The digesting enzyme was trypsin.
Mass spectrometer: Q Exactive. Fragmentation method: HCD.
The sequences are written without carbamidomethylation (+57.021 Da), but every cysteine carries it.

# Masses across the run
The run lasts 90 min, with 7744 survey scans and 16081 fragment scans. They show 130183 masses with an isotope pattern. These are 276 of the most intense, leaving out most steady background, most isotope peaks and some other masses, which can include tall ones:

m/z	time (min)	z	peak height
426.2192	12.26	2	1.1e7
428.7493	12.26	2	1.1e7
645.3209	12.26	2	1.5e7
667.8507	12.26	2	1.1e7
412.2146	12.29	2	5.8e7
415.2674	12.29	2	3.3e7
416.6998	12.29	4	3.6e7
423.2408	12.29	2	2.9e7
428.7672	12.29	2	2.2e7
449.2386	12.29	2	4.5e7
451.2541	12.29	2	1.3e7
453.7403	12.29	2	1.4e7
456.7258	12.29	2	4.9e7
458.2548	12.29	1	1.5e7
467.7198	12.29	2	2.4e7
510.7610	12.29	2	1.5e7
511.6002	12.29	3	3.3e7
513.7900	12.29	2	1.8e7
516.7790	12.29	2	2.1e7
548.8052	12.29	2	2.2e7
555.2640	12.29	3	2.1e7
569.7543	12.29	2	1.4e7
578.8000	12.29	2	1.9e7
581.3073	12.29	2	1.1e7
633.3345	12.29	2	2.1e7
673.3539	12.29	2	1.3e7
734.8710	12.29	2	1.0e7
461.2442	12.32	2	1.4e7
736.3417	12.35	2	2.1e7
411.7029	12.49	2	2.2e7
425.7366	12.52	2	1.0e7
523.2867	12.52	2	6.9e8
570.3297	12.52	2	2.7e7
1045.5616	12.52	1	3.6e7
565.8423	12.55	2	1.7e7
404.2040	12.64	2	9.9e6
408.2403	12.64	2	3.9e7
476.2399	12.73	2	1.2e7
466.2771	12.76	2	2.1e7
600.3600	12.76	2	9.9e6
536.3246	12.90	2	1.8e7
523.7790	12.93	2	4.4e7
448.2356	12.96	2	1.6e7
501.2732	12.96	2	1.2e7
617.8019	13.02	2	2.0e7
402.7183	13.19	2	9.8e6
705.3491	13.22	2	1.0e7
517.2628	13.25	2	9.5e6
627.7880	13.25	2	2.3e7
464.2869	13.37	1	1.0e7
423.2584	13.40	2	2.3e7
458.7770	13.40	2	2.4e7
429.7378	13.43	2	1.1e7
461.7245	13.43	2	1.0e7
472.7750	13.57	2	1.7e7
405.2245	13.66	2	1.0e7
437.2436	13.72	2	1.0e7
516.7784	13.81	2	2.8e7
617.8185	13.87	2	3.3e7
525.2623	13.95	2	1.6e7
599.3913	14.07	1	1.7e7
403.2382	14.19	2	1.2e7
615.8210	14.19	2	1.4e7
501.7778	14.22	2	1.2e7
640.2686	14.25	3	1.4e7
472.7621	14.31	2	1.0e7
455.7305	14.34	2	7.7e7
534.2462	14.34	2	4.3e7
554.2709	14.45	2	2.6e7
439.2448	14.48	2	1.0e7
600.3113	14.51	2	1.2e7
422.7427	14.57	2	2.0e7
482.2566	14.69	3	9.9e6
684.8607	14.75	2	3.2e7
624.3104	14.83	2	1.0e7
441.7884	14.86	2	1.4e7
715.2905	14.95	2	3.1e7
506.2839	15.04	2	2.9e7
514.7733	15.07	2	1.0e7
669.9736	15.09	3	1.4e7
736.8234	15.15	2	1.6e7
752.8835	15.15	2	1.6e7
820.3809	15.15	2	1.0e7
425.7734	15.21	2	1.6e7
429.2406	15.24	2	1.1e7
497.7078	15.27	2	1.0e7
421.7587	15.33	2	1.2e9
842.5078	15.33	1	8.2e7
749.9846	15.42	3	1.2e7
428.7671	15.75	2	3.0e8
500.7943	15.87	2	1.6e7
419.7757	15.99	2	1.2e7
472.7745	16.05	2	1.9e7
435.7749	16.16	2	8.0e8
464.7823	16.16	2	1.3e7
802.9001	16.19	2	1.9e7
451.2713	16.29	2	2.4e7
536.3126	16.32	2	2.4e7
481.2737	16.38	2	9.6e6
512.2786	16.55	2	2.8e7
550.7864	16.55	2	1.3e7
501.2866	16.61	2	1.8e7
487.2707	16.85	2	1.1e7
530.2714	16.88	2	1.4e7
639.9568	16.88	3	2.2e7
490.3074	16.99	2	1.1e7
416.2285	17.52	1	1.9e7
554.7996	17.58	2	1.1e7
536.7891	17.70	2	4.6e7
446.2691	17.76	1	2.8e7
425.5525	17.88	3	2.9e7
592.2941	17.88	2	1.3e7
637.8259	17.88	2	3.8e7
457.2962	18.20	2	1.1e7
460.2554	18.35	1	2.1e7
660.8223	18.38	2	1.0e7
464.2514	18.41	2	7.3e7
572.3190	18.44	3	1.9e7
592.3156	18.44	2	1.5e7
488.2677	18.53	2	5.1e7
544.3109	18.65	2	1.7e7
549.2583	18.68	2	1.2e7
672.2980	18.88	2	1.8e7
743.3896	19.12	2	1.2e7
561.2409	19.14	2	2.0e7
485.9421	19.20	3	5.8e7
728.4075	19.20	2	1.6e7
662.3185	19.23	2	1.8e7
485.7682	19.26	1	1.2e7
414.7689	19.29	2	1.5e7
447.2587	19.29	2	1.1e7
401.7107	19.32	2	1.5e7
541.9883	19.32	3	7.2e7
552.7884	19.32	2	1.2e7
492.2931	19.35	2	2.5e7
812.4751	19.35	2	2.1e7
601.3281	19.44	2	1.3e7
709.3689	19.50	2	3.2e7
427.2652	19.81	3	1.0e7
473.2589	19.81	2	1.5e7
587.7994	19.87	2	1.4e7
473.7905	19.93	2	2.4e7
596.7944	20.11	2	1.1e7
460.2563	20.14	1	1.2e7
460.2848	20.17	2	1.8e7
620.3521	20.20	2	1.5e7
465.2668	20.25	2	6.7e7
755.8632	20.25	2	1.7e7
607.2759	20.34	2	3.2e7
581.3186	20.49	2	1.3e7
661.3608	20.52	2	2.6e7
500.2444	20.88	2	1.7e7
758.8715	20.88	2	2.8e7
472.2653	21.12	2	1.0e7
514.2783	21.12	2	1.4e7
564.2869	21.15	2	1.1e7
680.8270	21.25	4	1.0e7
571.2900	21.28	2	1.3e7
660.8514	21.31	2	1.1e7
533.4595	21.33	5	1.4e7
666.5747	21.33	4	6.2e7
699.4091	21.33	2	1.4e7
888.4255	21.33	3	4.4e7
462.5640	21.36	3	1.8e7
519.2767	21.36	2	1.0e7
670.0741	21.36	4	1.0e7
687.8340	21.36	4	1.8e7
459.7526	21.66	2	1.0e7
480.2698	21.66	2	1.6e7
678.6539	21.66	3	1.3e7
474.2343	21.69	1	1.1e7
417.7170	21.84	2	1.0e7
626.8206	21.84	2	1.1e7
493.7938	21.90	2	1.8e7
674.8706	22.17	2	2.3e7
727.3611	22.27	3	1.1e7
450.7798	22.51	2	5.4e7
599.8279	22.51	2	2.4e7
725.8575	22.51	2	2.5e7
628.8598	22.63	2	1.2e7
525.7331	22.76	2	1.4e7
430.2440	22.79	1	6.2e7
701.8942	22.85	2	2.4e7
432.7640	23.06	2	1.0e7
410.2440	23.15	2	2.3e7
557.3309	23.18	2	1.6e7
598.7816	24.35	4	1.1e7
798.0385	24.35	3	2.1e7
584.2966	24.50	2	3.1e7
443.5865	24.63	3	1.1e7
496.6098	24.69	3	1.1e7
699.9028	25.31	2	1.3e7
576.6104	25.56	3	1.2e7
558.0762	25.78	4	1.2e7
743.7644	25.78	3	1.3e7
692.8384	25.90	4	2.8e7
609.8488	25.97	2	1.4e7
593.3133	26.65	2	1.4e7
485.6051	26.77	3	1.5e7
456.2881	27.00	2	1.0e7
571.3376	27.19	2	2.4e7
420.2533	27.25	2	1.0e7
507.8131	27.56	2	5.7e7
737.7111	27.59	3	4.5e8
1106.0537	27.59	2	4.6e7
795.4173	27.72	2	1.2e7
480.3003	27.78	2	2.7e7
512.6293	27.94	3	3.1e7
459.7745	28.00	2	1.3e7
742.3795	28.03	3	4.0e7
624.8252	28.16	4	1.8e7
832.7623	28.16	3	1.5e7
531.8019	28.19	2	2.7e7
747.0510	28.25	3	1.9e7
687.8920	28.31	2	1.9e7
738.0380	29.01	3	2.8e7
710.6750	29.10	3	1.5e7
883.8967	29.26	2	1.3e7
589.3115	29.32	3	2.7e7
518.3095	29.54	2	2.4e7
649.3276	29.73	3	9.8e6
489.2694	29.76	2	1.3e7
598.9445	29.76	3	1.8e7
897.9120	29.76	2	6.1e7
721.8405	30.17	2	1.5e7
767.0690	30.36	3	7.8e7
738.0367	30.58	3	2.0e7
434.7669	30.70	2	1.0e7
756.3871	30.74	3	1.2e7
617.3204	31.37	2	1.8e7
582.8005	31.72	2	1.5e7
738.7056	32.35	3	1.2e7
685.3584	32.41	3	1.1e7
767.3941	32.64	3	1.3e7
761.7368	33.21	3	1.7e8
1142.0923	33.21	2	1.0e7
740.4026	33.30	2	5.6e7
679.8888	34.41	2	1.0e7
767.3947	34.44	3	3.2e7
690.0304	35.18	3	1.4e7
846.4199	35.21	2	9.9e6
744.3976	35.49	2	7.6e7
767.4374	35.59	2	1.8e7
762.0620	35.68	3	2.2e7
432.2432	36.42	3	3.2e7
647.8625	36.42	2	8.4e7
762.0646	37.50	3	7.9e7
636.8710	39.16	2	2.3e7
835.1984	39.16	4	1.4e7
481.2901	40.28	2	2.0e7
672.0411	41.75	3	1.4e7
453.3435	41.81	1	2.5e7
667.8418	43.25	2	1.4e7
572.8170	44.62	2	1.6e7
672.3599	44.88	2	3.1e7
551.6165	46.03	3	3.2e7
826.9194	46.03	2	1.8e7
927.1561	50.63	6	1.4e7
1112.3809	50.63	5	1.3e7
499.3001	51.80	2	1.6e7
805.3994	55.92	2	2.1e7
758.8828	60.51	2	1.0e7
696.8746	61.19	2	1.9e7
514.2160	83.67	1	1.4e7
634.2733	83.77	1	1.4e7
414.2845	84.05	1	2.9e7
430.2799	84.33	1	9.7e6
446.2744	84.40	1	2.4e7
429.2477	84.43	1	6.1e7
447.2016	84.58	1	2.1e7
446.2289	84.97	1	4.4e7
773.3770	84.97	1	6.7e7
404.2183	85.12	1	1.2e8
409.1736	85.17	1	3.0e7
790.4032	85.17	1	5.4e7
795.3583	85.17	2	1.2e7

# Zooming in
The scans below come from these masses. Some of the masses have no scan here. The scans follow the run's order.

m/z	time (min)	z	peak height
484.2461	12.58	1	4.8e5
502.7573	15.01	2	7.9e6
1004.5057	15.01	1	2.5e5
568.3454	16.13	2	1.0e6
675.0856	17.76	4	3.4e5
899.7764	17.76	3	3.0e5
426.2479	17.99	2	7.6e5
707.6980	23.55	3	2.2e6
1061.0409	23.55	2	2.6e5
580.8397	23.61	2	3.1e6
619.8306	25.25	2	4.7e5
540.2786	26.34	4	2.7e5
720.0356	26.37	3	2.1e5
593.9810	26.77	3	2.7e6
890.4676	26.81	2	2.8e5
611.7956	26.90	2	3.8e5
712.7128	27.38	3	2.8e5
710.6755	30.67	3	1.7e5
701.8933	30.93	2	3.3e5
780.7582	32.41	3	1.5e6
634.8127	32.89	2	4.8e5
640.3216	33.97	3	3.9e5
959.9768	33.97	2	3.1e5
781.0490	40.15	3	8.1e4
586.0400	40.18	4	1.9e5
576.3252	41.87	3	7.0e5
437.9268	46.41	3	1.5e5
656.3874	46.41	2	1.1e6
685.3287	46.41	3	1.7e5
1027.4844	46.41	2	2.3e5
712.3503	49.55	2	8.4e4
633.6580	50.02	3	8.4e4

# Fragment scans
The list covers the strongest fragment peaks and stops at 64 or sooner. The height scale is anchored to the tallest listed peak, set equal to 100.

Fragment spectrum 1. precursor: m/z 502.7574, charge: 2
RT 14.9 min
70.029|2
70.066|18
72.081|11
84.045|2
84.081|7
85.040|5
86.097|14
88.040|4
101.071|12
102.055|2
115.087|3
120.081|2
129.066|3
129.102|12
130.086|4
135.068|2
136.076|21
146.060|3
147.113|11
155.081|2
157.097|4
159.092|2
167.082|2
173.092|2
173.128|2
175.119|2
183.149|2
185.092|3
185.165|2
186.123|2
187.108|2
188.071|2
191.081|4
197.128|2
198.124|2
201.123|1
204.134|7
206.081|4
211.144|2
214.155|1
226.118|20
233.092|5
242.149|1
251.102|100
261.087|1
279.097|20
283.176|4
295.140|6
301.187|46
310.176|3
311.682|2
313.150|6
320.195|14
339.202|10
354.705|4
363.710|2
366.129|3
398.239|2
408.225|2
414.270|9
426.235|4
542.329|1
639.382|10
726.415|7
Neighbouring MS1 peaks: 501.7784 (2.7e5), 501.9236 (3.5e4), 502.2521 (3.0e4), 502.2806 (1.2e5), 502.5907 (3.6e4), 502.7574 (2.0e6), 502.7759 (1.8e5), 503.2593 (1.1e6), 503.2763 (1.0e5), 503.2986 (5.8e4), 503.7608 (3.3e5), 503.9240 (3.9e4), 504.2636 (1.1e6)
Matched peaks: 70.07 P immonium; 84.05 Q-NH3 immonium; 84.08 K-NH3 immonium; 86.10 L/I immonium; 88.04 a1+; 101.07 Q immonium; 129.10 y1-H2O+; 130.09 y1-NH3+; 136.08 Y immonium; 147.11 y1+; 155.08 internal PG; 157.10 internal SP-CO; 167.08 internal SP-H2O; 183.15 internal LP-CO; 185.09 internal SP; 186.12 y2-H2O+; 187.11 y2-NH3+; 198.12 internal PQ-CO; 204.13 y2+; 211.14 internal LP; 214.16 internal QL-CO; 226.12 internal PQ; 242.15 internal QL; 251.10 a2+; 261.09 b2-H2O+; 279.10 b2+; 283.18 y3-H2O+; 295.14 internal SPQ-H2O; 301.19 y3+; 311.68 y6-NH3++; 313.15 internal SPQ; 320.20 y6++; 339.20 internal PQL; 354.71 y7-H2O++; 363.71 y7++; 366.13 b3+; 414.27 y4+; 426.24 internal SPQL; 542.33 y5+; 639.38 y6+; 726.42 y7+
Peptide matches:
1) DYSPQLPGK, 0.99

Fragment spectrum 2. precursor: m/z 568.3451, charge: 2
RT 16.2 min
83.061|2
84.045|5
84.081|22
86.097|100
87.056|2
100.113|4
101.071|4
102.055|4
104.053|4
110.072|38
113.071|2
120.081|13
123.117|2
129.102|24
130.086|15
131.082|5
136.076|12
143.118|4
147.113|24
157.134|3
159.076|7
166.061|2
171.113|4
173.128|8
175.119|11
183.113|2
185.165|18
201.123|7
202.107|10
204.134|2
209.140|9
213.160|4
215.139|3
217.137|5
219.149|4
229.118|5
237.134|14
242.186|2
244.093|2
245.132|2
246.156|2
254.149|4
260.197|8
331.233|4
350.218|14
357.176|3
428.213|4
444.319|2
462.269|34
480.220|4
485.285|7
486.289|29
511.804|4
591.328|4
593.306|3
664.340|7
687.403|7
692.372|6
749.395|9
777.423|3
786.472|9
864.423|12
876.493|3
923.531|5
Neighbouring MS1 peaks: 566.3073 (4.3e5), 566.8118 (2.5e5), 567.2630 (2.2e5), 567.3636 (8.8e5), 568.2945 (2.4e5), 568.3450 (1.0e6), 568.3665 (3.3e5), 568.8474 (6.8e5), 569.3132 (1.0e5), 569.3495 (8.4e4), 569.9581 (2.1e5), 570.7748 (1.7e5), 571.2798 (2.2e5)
Matched peaks: 84.05 E-H2O immonium; 84.08 K-NH3 immonium; 86.10 L/I immonium; 87.06 N immonium; 102.06 E immonium; 110.07 H immonium; 129.10 y1-H2O+; 130.09 y1-NH3+; 147.11 y1+; 185.17 a2+; 209.14 internal VH-CO; 213.16 b2+; 237.13 internal VH; 242.19 y2-H2O+; 244.09 internal NE; 260.20 y2+; 331.23 y3+; 350.22 b3+; 357.18 internal NEL; 428.21 internal NELA; 444.32 y4+; 462.27 y8++; 480.22 internal HVNE; 486.29 b9-H2O++; 511.80 y9++; 687.40 y6+; 692.37 b6+; 786.47 y7+; 876.49 b8+; 923.53 y8+
Peptide matches:
1) IVHVNELALK, 0.99

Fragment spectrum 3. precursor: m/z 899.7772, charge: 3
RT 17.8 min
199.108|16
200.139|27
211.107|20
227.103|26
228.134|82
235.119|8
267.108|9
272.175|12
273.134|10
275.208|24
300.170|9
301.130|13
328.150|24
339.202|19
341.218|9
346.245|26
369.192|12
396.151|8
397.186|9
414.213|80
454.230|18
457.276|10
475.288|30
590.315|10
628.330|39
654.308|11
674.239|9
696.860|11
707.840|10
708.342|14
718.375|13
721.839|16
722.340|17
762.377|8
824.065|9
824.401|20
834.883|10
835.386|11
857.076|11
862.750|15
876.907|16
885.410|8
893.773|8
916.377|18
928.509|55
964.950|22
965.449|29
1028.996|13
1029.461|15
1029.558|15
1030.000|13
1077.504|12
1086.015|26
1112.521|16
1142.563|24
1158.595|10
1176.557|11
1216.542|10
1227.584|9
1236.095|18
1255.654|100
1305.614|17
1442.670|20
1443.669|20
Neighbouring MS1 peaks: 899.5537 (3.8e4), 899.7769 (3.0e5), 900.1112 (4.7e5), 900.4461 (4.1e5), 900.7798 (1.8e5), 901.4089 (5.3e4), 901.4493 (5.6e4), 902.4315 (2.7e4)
Matched peaks: 199.11 internal TP; 200.14 a2+; 211.11 b2-NH3+; 227.10 internal PE; 228.13 b2+; 235.12 internal HP; 267.11 internal EH; 272.18 internal WL-CO; 273.13 internal NW-CO; 275.21 y2+; 300.17 internal WL; 301.13 internal NW; 328.15 internal PET; 339.20 internal PIQ; 346.25 y3+; 396.15 internal EEH; 397.19 b3-NH3+; 414.21 b3+; 454.23 internal PIQD; 457.28 y4-H2O+; 475.29 y4+; 590.32 y5+; 628.33 y11++; 654.31 internal PIQDEA; 696.86 y12++; 718.38 y6+; 721.84 b11++; 722.34 b11++ isotope; 824.07 y20+++; 824.40 y20+++ isotope; 834.88 b13++; 835.39 b13++ isotope; 885.41 b14++; 893.77 precursor-H2O+++; 928.51 y8+; 964.95 y16++; 965.45 y16++ isotope; 1029.00 y17++; 1029.56 y9+; 1077.50 y18-NH3++; 1086.02 y18++; 1142.56 y19++; 1158.60 y10+; 1255.65 y11+; 1305.61 b10+; 1442.67 b11+; 1443.67 b11+ isotope
Peptide matches:
1) LNWLNKYDEEHPETPIQDEAKK, 0.99

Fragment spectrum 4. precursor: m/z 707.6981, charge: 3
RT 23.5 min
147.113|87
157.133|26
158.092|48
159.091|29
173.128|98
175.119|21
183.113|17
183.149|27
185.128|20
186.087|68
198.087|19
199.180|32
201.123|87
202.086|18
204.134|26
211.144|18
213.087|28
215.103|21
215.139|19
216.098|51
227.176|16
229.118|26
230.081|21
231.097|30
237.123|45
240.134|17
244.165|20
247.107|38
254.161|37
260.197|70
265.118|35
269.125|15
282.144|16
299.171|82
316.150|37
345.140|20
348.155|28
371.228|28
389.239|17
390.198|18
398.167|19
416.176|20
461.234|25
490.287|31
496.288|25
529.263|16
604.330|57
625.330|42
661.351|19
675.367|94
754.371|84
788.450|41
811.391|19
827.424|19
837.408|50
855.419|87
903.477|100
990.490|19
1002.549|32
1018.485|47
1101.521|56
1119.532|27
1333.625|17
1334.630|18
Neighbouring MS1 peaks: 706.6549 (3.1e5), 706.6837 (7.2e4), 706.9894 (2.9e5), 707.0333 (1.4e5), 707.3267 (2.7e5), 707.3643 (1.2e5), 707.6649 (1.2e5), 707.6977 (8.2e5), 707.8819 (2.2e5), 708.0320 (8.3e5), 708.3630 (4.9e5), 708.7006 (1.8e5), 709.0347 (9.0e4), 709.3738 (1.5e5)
Matched peaks: 147.11 y1+; 175.12 b3-H2O++; 240.13 b4-NH3++; 254.16 b2+; 260.20 y2+; 345.14 internal NTE; 371.23 y3-H2O+; 389.24 y3+; 416.18 internal ANTE; 490.29 y4+; 496.29 b4+; 604.33 y5+; 675.37 y6+; 788.45 y7+; 903.48 y8+; 1333.63 b11+; 1334.63 b11+ isotope
Peptide matches:
1) RPLEDETYTIDLANTEIK, 0.95
Likely interfering peptide: NALLENVTVAADGK (2+), giving 186.09 b2+; 204.13 y2+; 299.17 b3+; 390.20 y4+; 461.23 y5+; 661.35 y7+

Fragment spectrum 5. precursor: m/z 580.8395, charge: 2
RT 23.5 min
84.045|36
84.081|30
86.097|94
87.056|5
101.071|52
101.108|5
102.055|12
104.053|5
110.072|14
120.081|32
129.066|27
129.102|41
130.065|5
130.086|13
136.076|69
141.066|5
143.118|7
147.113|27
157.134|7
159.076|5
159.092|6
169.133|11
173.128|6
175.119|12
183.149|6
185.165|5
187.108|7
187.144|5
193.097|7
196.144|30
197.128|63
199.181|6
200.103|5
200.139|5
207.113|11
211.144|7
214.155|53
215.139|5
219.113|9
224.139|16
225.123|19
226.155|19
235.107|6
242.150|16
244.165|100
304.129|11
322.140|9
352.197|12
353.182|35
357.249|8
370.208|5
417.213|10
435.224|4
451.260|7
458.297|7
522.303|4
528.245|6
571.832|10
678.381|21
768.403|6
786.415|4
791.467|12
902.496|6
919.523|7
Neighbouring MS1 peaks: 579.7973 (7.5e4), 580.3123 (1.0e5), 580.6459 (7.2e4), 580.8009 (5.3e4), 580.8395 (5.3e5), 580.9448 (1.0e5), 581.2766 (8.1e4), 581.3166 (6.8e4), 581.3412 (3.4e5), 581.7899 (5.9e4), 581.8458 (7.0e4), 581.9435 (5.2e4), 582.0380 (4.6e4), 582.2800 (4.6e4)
Matched peaks: 84.05 Q-NH3 immonium; 84.08 K-NH3 immonium; 86.10 L/I immonium; 101.07 a1+; 101.11 K immonium; 129.10 y1-H2O+; 130.09 y1-NH3+; 136.08 Y immonium; 147.11 y1+; 183.15 internal LP-CO; 187.14 internal TL-CO; 197.13 internal TL-H2O; 211.14 internal LP; 214.16 a2+; 215.14 internal TL; 224.14 b2-H2O+; 225.12 b2-NH3+; 226.16 y2-H2O+; 242.15 b2+; 244.17 y2+; 304.13 internal GYT-H2O; 322.14 internal GYT; 352.20 b3-H2O+; 353.18 b3-NH3+; 357.25 y3+; 370.21 b3+; 435.22 internal LGYT; 451.26 y8-H2O++; 458.30 y4+; 522.30 b5-H2O+; 571.83 precursor-H2O++; 678.38 y6+; 786.42 b7-H2O+; 791.47 y7+; 902.50 y8-NH3+; 919.52 y8+
Peptide matches:
1) QIQLGYTLPK, 0.99

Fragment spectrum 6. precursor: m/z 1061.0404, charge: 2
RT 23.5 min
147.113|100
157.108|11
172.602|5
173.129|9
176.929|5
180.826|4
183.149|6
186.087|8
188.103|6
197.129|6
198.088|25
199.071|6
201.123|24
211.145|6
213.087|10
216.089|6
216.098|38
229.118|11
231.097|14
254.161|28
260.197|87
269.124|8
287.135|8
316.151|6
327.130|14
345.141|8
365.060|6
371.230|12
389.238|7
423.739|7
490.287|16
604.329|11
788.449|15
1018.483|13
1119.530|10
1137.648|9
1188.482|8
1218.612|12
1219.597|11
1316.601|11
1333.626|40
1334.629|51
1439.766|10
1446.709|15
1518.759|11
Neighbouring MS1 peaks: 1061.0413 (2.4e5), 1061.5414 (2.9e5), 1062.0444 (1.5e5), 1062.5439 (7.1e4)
The same neutral mass as scan 4, in a different charge state and at about the same time. Shared peaks include scan 4's b2+, b11+, y1+, y2+, y3+, y4+, y5+ and y7+.
Matched peaks: 147.11 y1+; 183.15 internal PL-CO; 186.09 internal AN; 188.10 internal NT-CO; 198.09 internal NT-H2O; 201.12 internal ID-CO; 211.15 internal PL; 213.09 internal ET-H2O; 216.10 internal NT; 229.12 internal ID; 231.10 internal ET; 254.16 b2+; 260.20 y2+; 269.12 internal ANT-H2O; 287.14 internal ANT; 327.13 internal NTE-H2O; 345.14 internal NTE; 371.23 y3-H2O+; 389.24 y3+; 490.29 y4+; 604.33 y5+; 788.45 y7+; 1316.60 b11-NH3+; 1333.63 b11+; 1334.63 b11+ isotope; 1446.71 b12+
Peptide matches:
1) RPLEDETYTIDLANTEIK, 0.99

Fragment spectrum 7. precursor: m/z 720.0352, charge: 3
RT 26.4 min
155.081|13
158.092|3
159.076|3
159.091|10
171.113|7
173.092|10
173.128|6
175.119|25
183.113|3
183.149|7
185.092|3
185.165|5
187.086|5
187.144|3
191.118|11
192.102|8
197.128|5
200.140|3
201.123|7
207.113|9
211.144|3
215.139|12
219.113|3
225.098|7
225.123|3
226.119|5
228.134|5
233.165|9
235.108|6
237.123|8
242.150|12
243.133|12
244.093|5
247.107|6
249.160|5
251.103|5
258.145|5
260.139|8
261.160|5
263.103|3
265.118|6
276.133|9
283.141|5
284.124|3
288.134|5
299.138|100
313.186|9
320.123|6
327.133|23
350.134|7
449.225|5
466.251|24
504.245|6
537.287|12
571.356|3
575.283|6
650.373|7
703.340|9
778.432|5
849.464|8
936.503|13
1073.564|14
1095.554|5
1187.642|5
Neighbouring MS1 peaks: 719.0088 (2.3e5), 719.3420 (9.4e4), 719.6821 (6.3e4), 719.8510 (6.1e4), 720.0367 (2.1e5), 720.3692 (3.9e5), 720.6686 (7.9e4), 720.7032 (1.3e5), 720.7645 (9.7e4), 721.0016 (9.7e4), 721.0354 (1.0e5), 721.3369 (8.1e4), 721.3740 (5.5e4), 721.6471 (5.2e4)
Matched peaks: 155.08 internal PG; 158.09 y1-NH3+; 159.08 internal SA; 171.11 internal GL; 175.12 y1+; 207.11 internal YA-CO; 225.10 internal HS; 226.12 internal APG; 235.11 internal YA; 242.15 internal QL; 263.10 internal DF; 299.14 a2+; 313.19 internal AQL; 320.12 internal DFG; 327.13 b2+; 350.13 internal YAD; 449.23 y4-NH3+; 466.25 y4+; 537.29 y5+; 650.37 y6+; 778.43 y7+; 849.46 y8+; 936.50 y9+; 1073.56 y10+
Peptide matches:
1) YYADFGLAAIHSAQLAPGHR, 0.90

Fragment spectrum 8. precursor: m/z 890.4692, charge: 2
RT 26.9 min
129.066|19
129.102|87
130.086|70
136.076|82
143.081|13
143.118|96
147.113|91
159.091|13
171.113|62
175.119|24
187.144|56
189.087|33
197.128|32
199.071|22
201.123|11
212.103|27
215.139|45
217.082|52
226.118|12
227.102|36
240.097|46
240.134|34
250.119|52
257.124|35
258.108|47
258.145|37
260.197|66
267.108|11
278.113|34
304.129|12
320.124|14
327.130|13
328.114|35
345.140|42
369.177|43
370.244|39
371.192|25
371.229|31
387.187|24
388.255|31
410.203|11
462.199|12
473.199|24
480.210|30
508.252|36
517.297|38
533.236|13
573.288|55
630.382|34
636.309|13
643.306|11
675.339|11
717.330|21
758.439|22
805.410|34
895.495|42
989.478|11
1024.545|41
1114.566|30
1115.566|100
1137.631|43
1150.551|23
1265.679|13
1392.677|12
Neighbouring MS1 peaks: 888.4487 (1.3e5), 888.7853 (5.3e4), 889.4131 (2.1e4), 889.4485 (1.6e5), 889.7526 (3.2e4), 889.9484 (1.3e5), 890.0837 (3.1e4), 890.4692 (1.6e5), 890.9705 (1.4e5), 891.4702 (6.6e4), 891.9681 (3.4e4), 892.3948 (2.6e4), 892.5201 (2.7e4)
Matched peaks: 129.10 y1-H2O+; 130.09 y1-NH3+; 143.12 a2+; 147.11 y1+; 171.11 b2+; 189.09 internal SE-CO; 199.07 internal SE-H2O; 201.12 internal IS; 217.08 internal SE; 240.10 internal EQ-H2O; 240.13 b3-H2O+; 257.12 internal QQ; 258.11 internal EQ; 258.15 b3+; 260.20 y2+; 267.11 internal EH; 327.13 internal SEQ-H2O; 345.14 internal SEQ; 369.18 b4-H2O+; 370.24 y3-H2O+; 371.19 internal QIE; 371.23 y3-NH3+; 387.19 b4+; 388.26 y3+; 473.20 internal SEQQ; 508.25 internal QIEH; 517.30 y4+; 630.38 y5+; 643.31 b6+; 758.44 y6+; 805.41 y13++; 895.50 y7+; 1024.55 y8+; 1137.63 y9+; 1150.55 b10+; 1265.68 y10+; 1392.68 b12+
Peptide matches:
1) GISEQQIEHQLEQIK, 0.99

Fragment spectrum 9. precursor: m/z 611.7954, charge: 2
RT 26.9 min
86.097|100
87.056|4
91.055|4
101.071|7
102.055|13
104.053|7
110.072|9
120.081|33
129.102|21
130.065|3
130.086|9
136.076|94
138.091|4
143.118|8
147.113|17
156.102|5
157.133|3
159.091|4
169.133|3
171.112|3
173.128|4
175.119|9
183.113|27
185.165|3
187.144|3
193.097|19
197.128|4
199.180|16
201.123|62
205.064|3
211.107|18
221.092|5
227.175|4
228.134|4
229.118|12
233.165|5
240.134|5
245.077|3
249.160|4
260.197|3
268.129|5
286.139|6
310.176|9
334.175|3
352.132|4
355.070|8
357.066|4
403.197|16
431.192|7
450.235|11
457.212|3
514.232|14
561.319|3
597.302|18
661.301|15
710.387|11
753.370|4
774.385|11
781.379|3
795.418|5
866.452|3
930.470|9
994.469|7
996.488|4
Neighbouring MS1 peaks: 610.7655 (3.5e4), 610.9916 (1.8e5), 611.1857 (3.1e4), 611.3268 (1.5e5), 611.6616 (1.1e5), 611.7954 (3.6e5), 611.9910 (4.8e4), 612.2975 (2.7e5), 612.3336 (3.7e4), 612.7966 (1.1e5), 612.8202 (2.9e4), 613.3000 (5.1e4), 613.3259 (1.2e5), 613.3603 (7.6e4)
Matched peaks: 86.10 L/I immonium; 102.06 a1+; 104.05 M immonium; 120.08 F immonium; 129.10 y1-H2O+; 130.09 y1-NH3+; 136.08 Y immonium; 147.11 y1+; 193.10 internal GY-CO; 201.12 a2+; 205.06 internal GM[Oxidation]; 211.11 b2-H2O+; 221.09 internal GY; 229.12 b2+; 268.13 b3-H2O+; 286.14 b3+; 310.18 y2+; 334.18 internal GYL; 352.13 internal FGM[Oxidation]; 431.19 b4-H2O+; 450.24 y4-CH4SO+; 457.21 y3+; 514.23 y4+; 597.30 y5-CH4SO+; 661.30 y5+; 710.39 y6-CH4SO+; 774.39 y6+; 930.47 y8-CH4SO+; 994.47 y8+
Peptide matches:
1) EVGYLFGM[Oxidation]YK, 0.99

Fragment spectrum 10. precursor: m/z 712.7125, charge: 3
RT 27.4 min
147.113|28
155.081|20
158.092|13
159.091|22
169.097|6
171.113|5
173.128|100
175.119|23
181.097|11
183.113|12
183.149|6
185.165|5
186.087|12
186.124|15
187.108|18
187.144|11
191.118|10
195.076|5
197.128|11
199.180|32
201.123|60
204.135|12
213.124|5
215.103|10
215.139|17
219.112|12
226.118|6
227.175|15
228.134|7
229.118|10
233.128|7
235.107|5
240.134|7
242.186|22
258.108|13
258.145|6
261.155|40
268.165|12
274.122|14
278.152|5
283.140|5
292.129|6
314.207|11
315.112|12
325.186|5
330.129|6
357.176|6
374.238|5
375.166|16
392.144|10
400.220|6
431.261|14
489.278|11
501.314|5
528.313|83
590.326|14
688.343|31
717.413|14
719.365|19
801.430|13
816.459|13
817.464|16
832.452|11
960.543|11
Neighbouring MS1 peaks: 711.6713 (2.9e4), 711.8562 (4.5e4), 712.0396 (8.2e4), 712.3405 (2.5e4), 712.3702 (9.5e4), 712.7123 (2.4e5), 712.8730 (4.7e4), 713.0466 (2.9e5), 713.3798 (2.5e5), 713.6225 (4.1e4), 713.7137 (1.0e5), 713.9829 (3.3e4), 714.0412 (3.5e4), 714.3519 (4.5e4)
Matched peaks: 147.11 y1+; 155.08 internal PG; 171.11 internal GI; 173.13 a2+; 183.11 b2-H2O+; 186.12 y2-H2O+; 187.11 y2-NH3+; 199.18 internal LL-CO; 201.12 b2+; 204.14 y2+; 227.18 internal LL; 228.13 internal GIG; 229.12 internal EV; 242.19 internal LK; 258.11 internal QE; 261.16 y3+; 268.17 internal PGI; 274.12 internal IC; 292.13 internal YQ; 314.21 b3+; 315.11 internal CPG; 325.19 internal PGIG; 357.18 internal QEV; 374.24 y4+; 375.17 internal PYN; 400.22 b7-NH3++; 431.26 y5+; 528.31 y6+; 688.34 y7+; 801.43 y8+; 816.46 b7+
Peptide matches:
1) SLLKPYNYQEVICPGIGGK, 0.99

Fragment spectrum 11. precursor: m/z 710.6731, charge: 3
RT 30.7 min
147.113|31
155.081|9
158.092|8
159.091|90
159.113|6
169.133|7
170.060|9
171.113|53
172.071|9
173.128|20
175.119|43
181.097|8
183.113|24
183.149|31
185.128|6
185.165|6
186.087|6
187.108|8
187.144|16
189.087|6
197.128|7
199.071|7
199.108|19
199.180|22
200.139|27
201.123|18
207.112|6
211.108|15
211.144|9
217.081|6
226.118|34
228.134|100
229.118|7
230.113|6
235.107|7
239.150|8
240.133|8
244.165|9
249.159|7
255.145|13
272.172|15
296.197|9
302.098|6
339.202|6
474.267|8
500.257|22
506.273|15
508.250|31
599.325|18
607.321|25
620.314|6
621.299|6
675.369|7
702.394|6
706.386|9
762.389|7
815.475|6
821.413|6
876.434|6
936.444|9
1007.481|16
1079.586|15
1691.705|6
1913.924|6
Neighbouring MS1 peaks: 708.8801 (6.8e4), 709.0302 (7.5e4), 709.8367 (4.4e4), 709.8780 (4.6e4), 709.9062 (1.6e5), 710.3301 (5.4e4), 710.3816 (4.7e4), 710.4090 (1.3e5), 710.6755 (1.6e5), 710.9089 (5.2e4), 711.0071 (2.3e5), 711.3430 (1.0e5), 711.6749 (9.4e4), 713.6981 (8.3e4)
Matched peaks: 158.09 y1-NH3+; 159.09 W immonium; 171.11 a2+; 175.12 y1+; 181.10 b2-H2O+; 199.11 b2+; 226.12 y3++; 302.10 internal ADD; 508.25 y4+; 607.32 y5+; 706.39 y6+; 821.41 y7+; 936.44 y8+; 1007.48 y9+
Peptide matches:
1) TPISLHCWQADDVVGFER, 0.99

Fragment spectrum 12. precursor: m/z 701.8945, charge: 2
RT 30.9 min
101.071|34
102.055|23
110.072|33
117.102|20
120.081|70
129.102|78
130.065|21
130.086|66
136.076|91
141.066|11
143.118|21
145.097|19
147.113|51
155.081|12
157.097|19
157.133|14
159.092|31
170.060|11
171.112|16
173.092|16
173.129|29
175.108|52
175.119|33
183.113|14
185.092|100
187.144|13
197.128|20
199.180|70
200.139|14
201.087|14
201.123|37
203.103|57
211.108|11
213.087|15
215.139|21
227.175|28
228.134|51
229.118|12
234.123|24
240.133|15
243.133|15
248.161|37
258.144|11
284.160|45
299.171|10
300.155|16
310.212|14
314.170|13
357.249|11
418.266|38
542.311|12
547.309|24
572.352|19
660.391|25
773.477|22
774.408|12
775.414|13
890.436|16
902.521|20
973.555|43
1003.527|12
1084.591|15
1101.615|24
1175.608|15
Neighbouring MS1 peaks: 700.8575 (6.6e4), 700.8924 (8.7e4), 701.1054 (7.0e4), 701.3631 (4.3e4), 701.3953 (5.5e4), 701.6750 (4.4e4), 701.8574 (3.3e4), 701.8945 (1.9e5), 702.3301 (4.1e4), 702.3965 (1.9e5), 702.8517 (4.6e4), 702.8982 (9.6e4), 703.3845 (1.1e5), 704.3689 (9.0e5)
Matched peaks: 101.07 Q immonium; 102.06 E immonium; 129.10 y1-H2O+; 130.09 y1-NH3+; 147.11 y1+; 175.11 a2+; 185.09 b2-H2O+; 203.10 b2+; 248.16 y2+; 284.16 b3-H2O+; 299.17 internal VQA; 300.16 internal LEG; 314.17 internal AEL; 418.27 y4+; 542.31 y10-H2O++; 547.31 y5+; 660.39 y6+; 773.48 y7+; 902.52 y8+; 973.56 y9+; 1084.59 y10-NH3+; 1101.62 y10+
Peptide matches:
1) TTVQAELLEGITK, 0.99

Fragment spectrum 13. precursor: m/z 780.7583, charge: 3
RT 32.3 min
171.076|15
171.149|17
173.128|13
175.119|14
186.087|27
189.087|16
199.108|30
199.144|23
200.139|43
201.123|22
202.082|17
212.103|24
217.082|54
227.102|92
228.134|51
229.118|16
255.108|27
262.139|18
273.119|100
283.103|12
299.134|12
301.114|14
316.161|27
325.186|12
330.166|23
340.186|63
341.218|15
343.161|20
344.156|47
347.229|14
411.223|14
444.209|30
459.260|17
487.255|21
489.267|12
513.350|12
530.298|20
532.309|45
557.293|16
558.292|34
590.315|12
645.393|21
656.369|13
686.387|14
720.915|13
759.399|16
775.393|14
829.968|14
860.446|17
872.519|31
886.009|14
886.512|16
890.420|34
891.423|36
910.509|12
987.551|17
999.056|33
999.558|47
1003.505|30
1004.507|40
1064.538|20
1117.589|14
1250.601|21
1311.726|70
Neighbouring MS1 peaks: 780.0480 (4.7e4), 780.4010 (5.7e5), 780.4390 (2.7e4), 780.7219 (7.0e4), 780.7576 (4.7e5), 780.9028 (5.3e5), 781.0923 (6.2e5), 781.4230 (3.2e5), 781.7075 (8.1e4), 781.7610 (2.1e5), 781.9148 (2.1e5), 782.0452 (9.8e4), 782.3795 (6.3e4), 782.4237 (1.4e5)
Matched peaks: 186.09 internal GGA; 201.12 y4-NH3++; 228.13 internal GGL; 255.11 b3-H2O+; 273.12 b3+; 316.16 a4+; 325.19 internal PNI; 340.19 internal PEL; 341.22 internal GGLI; 343.16 internal NID; 344.16 b4+; 347.23 y3+; 411.22 internal APEL; 487.26 internal PELF; 532.31 y6+; 558.29 internal PELFA; 645.39 y7+; 656.37 y14++; 686.39 internal PELFAK; 872.52 y10+; 886.01 y18++; 886.51 y18++ isotope; 987.55 y11+; 999.06 y20++; 999.56 y20++ isotope; 1311.73 y14+
Peptide matches:
1) ASNAPELFAKPNIDGGLIGGASLK, 0.90

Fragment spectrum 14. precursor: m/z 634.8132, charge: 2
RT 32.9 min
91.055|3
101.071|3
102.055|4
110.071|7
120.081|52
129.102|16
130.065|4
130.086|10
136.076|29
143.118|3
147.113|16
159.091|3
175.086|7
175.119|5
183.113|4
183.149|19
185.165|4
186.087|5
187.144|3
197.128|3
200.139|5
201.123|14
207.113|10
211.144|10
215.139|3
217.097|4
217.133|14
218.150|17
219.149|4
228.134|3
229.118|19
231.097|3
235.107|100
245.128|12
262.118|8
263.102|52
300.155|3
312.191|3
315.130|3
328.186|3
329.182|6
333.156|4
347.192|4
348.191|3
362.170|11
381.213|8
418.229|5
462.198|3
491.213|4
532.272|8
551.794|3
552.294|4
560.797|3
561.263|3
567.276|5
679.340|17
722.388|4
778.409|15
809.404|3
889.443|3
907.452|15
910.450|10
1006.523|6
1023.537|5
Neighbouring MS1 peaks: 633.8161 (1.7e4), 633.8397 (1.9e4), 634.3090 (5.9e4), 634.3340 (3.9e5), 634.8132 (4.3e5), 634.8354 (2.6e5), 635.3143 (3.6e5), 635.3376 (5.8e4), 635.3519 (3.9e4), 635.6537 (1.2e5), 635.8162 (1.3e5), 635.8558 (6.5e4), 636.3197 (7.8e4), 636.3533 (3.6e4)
Matched peaks: 102.06 E immonium; 120.08 F immonium; 129.10 y1-H2O+; 130.09 y1-NH3+; 147.11 y1+; 186.09 internal NA; 200.14 y2-H2O+; 201.12 y2-NH3+; 218.15 y2+; 229.12 internal VE; 235.11 a2+; 262.12 internal FN; 263.10 b2+; 315.13 internal NAE; 328.19 internal VEV; 329.18 y3-H2O+; 333.16 internal FNA; 347.19 y3+; 362.17 b3+; 418.23 y4+; 462.20 internal FNAE; 491.21 b4+; 532.27 y5+; 679.34 y6+; 778.41 y7+; 889.44 y8-H2O+; 907.45 y8+; 1006.52 y9+
Peptide matches:
1) DFVEVFNAEAK, 0.99
Likely interfering peptide: FPLTEIADYAK (2+), giving 245.13 b2+; 381.21 y3+; 567.28 y5+; 809.40 y7+; 910.45 y8+; 1023.54 y9+

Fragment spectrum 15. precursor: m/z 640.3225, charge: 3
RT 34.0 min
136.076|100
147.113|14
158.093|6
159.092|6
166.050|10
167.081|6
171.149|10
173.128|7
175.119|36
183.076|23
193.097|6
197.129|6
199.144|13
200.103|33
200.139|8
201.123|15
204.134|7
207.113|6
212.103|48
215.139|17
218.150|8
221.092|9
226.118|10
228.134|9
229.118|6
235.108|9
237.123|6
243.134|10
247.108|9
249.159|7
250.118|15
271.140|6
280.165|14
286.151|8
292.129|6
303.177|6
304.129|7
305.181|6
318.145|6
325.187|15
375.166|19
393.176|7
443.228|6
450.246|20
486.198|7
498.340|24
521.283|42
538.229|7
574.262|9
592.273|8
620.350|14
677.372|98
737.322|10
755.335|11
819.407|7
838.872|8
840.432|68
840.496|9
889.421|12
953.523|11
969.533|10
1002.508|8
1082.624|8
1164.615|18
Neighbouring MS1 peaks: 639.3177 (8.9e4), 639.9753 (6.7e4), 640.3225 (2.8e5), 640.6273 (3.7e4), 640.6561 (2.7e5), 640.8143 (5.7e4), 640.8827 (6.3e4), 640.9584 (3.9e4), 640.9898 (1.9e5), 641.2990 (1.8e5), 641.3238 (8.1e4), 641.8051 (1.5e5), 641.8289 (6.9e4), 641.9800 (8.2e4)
Matched peaks: 136.08 Y immonium; 158.09 y1-NH3+; 175.12 y1+; 183.08 b2-NH3+; 193.10 internal GY-CO; 200.10 b2+; 200.14 internal NI-CO; 212.10 internal PN; 221.09 internal GY; 228.13 internal NI; 271.14 b3+; 286.15 y2-NH3+; 292.13 internal AGY; 303.18 y2+; 325.19 internal PNI; 375.17 internal YPN; 393.18 internal AGYT; 450.25 y3+; 521.28 y4+; 574.26 b6-H2O+; 592.27 b6+; 620.35 y5+; 677.37 y6+; 737.32 b7-H2O+; 755.34 b7+; 840.43 y7+; 953.52 y8+; 1164.62 y10+
Peptide matches:
1) AQAGYTYPNIYGVAFQR, 0.99

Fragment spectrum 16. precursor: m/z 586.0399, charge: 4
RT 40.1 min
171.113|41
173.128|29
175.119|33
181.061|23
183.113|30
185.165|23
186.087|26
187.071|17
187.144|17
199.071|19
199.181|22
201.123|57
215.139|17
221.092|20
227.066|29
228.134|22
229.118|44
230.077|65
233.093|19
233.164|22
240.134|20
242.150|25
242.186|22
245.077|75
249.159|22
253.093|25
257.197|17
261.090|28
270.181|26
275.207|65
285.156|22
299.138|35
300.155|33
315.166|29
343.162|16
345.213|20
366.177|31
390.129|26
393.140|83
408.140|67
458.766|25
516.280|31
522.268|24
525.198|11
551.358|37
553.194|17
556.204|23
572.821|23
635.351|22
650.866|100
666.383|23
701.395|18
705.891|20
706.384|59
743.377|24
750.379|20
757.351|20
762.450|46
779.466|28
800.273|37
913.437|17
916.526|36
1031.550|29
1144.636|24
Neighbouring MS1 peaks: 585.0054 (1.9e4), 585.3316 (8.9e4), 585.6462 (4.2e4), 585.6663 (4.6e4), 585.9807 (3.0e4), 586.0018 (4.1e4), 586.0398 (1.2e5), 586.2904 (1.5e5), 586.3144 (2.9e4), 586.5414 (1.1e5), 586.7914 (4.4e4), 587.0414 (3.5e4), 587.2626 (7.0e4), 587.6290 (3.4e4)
Matched peaks: 186.09 internal QG; 201.12 internal DL-CO; 221.09 internal YG; 227.07 b2-H2O+; 229.12 internal DL; 230.08 internal GGD; 242.15 internal LQ; 242.19 internal LK; 245.08 b2+; 253.09 internal DH; 257.20 y2-H2O+; 270.18 internal GVL; 275.21 y2+; 285.16 internal QGV; 343.16 internal GGDL; 366.18 internal LDH; 390.13 b3-H2O+; 393.14 internal YGGD; 408.14 b3+; 458.77 y7++; 516.28 y8++; 551.36 y4+; 553.19 b4-H2O+; 572.82 y9++; 650.87 y11++; 666.38 y5+; 705.89 y12-H2O++; 706.38 y12-NH3++; 779.47 y6+; 800.27 b7+; 916.53 y7+; 1031.55 y8+; 1144.64 y9+
Peptide matches:
1) EDYYGGDLQGVLDHLDYLKK, 0.99

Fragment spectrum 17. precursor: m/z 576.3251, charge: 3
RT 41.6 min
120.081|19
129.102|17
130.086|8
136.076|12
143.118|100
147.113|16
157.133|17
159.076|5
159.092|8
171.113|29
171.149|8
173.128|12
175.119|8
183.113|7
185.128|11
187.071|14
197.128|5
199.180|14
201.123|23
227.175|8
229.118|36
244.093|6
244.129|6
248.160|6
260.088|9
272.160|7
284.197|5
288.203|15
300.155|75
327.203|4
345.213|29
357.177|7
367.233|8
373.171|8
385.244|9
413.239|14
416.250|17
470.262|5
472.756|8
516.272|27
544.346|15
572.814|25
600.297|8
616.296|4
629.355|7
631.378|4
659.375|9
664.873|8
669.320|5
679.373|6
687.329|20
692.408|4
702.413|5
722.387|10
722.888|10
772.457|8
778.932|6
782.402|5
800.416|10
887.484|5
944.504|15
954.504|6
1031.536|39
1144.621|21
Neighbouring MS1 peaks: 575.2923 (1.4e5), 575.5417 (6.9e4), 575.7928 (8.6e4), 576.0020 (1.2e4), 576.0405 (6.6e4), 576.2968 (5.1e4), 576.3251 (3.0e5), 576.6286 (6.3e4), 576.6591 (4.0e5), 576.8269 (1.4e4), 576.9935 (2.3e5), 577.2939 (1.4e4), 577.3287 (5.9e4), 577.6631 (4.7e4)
Matched peaks: 129.10 y1-H2O+; 130.09 y1-NH3+; 143.12 a2+; 147.11 y1+; 157.13 internal AI-CO; 159.08 internal DA-CO; 171.11 b2+; 173.13 internal LS-CO; 183.11 internal LS-H2O; 185.13 internal AI; 187.07 internal DA; 199.18 internal II-CO; 201.12 internal LS; 227.18 internal II; 229.12 internal ID; 244.13 internal DK; 248.16 y2+; 260.09 internal SGD; 284.20 b3+; 300.16 internal IDA; 327.20 y3-H2O+; 345.21 y3+; 373.17 internal LSGD; 385.24 internal AILS; 413.24 internal IIDA; 416.25 y4+; 470.26 b5+; 472.76 y9++; 516.27 y10++; 544.35 y5+; 572.81 y11++; 629.36 y12++; 659.38 y6+; 664.87 y13++; 722.39 y14++; 722.89 y14++ isotope; 772.46 y7+; 778.93 y15++; 887.48 y8+; 944.50 y9+; 1031.54 y10+; 1144.62 y11+
Peptide matches:
1) GIIDAILSGDIDKAPTK, 0.99

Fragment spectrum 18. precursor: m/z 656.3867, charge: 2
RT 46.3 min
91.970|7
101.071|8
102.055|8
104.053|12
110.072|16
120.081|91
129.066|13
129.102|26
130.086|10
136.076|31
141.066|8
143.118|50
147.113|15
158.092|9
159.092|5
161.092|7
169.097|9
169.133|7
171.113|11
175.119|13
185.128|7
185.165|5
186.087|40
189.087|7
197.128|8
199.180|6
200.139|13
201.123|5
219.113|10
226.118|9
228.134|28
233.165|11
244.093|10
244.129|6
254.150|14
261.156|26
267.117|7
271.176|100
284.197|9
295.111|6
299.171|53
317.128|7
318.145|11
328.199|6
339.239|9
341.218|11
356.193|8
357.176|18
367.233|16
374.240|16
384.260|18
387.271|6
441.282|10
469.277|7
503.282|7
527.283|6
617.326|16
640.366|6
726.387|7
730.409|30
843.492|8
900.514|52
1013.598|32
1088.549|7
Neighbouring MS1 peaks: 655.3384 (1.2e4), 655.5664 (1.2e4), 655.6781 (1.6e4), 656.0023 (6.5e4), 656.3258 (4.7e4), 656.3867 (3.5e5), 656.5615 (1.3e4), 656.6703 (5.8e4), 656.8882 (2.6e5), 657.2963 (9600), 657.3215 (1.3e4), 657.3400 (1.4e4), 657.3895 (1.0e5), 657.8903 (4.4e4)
Matched peaks: 101.07 a2+; 102.06 E immonium; 129.07 b2+; 129.10 y1-H2O+; 130.09 y1-NH3+; 147.11 y1+; 158.09 a3+; 186.09 b3+; 228.13 internal GGI; 244.13 y2-NH3+; 261.16 y2+; 271.18 a4+; 284.20 internal GIL; 299.17 b4+; 341.22 internal ILN; 357.18 internal LNE; 374.24 y3+; 441.28 a6+; 469.28 b6+; 503.28 y4+; 617.33 y5+; 730.41 y6+; 843.49 y7+; 900.51 y8+; 1013.60 y9+
Peptide matches:
1) AGGILGILNELNK, 0.99

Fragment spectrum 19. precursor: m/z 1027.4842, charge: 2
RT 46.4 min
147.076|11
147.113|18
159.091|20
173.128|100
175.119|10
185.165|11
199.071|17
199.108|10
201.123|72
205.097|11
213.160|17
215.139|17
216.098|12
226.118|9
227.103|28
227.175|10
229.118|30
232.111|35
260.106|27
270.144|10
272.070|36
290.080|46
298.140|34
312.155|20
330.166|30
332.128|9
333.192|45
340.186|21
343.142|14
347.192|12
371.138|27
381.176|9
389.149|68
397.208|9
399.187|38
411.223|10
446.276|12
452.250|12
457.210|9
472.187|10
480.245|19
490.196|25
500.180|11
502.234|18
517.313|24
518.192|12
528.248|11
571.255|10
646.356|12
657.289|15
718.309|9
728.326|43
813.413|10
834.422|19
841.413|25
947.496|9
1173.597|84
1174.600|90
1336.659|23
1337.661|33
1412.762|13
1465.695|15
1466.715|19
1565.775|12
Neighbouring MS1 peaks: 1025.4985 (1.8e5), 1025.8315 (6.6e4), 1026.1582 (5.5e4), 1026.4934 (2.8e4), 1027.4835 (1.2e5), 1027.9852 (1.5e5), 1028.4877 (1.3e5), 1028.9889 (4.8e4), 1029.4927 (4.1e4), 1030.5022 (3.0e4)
Matched peaks: 147.11 y1+; 159.09 W immonium; 173.13 a2+; 201.12 b2+; 312.16 b3-H2O+; 330.17 b3+; 332.13 internal MEA; 333.19 y2+; 340.19 internal PEL; 371.14 internal ECV-H2O; 389.15 internal ECV; 397.21 internal PELG; 446.28 y3+; 472.19 b4-H2O+; 490.20 b4+; 502.23 internal IECV; 517.31 y4+; 518.19 internal ECVE; 528.25 internal PELGM; 571.26 b5-H2O+; 646.36 y5+; 657.29 internal PELGME; 718.31 b6+; 834.42 y7+; 947.50 y8+; 1173.60 y10+; 1174.60 y10+ isotope; 1336.66 y11+; 1337.66 y11+ isotope; 1465.70 y12+
Peptide matches:
1) SIECVEYPELGMEAIWK, 0.99

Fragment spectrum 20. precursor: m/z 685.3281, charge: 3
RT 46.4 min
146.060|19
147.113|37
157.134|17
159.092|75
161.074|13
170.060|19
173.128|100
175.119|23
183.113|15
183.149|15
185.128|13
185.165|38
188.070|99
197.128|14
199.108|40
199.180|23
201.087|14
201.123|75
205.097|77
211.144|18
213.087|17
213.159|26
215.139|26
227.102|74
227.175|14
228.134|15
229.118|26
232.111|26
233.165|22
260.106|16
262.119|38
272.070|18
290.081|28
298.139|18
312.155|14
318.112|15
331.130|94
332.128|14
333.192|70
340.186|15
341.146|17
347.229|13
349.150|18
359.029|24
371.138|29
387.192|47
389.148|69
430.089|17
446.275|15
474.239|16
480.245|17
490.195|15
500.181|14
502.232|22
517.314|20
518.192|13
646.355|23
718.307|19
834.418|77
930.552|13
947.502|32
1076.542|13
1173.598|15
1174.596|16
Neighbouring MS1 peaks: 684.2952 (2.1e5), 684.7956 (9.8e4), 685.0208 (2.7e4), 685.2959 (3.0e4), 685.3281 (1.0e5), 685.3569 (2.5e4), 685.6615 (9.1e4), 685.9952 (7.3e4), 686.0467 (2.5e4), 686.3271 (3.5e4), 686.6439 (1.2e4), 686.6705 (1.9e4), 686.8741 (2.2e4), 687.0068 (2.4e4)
Same neutral mass as scan 19, in a different charge state and at about the same time. Recurring here: scan 19's y1+, y2+, y3+, y4+, y5+, y7+, y8+ and y10+.
Matched peaks: 147.11 y1+; 159.09 W immonium; 173.13 a2+; 183.11 b2-H2O+; 201.12 b2+; 312.16 b3-H2O+; 318.11 internal GME; 332.13 internal MEA; 333.19 y2+; 340.19 internal PEL; 371.14 internal ECV-H2O; 389.15 internal ECV; 446.28 y3+; 490.20 b4+; 502.23 internal IECV; 517.31 y4+; 518.19 internal ECVE; 646.36 y5+; 718.31 b6+; 834.42 y7+; 947.50 y8+; 1076.54 y9+; 1173.60 y10+; 1174.60 y10+ isotope
Peptide matches:
1) SIECVEYPELGMEAIWK, 0.99

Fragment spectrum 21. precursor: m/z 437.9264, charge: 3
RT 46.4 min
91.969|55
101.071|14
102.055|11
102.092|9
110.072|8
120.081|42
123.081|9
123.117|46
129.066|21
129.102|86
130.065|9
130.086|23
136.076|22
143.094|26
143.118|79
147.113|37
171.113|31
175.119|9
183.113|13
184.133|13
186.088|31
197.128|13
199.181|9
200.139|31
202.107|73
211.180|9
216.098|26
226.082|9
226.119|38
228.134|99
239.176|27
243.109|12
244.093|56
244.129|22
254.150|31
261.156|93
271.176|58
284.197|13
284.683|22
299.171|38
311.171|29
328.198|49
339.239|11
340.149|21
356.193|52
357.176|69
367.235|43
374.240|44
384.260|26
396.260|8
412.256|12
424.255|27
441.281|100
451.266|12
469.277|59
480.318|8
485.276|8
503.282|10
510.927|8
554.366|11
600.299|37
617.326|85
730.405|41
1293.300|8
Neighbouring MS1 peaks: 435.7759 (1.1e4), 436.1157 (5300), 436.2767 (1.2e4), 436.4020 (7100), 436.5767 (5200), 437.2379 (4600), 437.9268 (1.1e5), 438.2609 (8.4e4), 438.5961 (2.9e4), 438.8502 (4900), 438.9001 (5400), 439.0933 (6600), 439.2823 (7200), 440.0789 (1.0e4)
The same neutral mass as scan 18, in a different charge state and at about the same time. Recurring here: that scan's b4+, b6+, y1+, y2+, y3+, y4+, y5+ and y6+.
Matched peaks: 101.07 a2+; 102.06 E immonium; 129.07 b2+; 129.10 y1-H2O+; 130.09 y1-NH3+; 147.11 y1+; 186.09 b3+; 228.13 internal GGI; 244.13 y2-NH3+; 261.16 y2+; 271.18 a4+; 284.20 internal GIL; 299.17 b4+; 357.18 internal LNE; 374.24 y3+; 384.26 a5+; 412.26 b5+; 441.28 a6+; 451.27 b6-H2O+; 469.28 b6+; 485.28 y4-H2O+; 503.28 y4+; 600.30 y5-NH3+; 617.33 y5+; 730.41 y6+
Peptide matches:
1) AGGILGILNELNK, 0.99

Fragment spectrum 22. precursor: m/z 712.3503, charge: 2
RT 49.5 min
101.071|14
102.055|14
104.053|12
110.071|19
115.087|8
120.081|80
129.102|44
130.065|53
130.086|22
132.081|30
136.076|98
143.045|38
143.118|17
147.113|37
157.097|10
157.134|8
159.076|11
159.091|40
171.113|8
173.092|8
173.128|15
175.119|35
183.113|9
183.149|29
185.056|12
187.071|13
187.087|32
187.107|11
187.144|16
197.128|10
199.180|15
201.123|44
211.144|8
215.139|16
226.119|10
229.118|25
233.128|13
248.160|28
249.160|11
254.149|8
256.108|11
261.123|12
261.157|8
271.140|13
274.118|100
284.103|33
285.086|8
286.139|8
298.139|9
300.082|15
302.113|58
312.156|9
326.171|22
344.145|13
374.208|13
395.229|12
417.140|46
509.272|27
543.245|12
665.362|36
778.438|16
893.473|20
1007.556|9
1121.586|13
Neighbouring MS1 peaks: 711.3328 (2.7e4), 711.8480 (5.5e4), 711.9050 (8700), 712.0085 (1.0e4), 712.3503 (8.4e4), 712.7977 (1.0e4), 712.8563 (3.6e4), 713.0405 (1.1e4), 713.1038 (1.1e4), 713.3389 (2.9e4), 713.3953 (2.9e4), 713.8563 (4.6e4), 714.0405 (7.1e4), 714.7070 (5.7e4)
Matched peaks: 120.08 F immonium; 129.10 y1-H2O+; 130.09 y1-NH3+; 147.11 y1+; 159.09 W immonium; 248.16 y2+; 271.14 internal GVN; 274.12 a2+; 284.10 b2-H2O+; 286.14 internal DLG; 302.11 b2+; 344.15 internal DLD; 395.23 y3+; 417.14 b3+; 509.27 y4+; 665.36 y6+; 778.44 y7+; 893.47 y8+; 1121.59 y10+
Peptide matches:
1) DWDLDLGVNFTK selected as M+1, 0.99

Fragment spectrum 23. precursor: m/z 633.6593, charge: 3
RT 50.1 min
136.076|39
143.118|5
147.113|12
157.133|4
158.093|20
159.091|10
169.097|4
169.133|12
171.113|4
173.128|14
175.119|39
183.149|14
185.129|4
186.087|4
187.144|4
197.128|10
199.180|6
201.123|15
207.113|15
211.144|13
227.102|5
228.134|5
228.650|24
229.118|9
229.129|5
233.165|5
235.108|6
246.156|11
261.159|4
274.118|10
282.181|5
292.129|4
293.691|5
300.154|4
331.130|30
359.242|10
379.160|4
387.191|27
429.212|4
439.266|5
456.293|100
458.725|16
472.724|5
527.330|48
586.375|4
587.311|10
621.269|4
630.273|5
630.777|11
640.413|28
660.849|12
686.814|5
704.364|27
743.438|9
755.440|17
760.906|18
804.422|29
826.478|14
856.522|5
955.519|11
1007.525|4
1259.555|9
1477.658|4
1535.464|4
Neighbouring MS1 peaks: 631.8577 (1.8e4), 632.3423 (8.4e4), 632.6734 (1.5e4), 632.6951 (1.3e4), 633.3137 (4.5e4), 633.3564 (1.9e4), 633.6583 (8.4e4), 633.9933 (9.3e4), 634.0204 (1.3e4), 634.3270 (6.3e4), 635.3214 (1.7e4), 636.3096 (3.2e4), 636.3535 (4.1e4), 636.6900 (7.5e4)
Matched peaks: 157.13 internal LA-CO; 158.09 y1-NH3+; 169.10 internal AP; 169.13 internal PV-CO; 173.13 internal SL-CO; 175.12 y1+; 183.15 internal PI-CO; 185.13 internal LA; 197.13 internal PV; 201.12 internal SL; 207.11 internal SF-CO; 211.14 internal PI; 228.65 y4++; 229.12 internal DL; 229.13 y2-NH3+; 235.11 internal SF; 246.16 y2+; 274.12 b3-H2O+; 282.18 internal LAP; 292.13 b3+; 300.15 internal ADL; 359.24 y3+; 379.16 b4+; 439.27 y4-NH3+; 456.29 y4+; 527.33 y5+; 587.31 y11++; 640.41 y6+; 660.85 y12++; 704.36 y13++; 755.44 y7+; 760.91 y14++; 804.42 y15++; 826.48 y8+; 1259.56 b12+
Peptide matches:
1) GSFSLSFPVEADLAPIAR + a sodium ion in place of a proton (+21.982 Da) (site open), 0.90

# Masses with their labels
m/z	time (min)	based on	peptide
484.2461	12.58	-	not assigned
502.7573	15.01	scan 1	DYSPQLPGK
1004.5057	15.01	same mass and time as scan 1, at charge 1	DYSPQLPGK
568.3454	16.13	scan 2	IVHVNELALK
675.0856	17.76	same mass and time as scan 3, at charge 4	LNWLNKYDEEHPETPIQDEAKK
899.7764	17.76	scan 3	LNWLNKYDEEHPETPIQDEAKK
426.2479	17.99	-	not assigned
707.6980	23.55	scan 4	RPLEDETYTIDLANTEIK
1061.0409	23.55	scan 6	RPLEDETYTIDLANTEIK
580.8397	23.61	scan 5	QIQLGYTLPK
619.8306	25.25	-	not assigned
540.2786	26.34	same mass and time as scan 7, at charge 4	YYADFGLAAIHSAQLAPGHR
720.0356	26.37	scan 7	YYADFGLAAIHSAQLAPGHR
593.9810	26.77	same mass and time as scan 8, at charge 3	GISEQQIEHQLEQIK
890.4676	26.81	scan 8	GISEQQIEHQLEQIK
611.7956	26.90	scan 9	EVGYLFGM[Oxidation]YK
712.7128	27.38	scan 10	SLLKPYNYQEVICPGIGGK
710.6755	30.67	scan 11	TPISLHCWQADDVVGFER
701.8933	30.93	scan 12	TTVQAELLEGITK
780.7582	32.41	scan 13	ASNAPELFAKPNIDGGLIGGASLK
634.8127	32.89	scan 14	DFVEVFNAEAK
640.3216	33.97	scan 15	AQAGYTYPNIYGVAFQR
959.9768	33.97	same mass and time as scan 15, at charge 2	AQAGYTYPNIYGVAFQR
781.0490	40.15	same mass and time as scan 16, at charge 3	EDYYGGDLQGVLDHLDYLKK
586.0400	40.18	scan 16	EDYYGGDLQGVLDHLDYLKK
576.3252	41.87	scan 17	GIIDAILSGDIDKAPTK
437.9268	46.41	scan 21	AGGILGILNELNK
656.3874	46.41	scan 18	AGGILGILNELNK
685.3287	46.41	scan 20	SIECVEYPELGMEAIWK
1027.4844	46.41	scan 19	SIECVEYPELGMEAIWK
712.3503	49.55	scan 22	DWDLDLGVNFTK selected as M+1
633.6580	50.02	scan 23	GSFSLSFPVEADLAPIAR with a sodium ion in place of a proton (+21.982 Da) (unlocalised)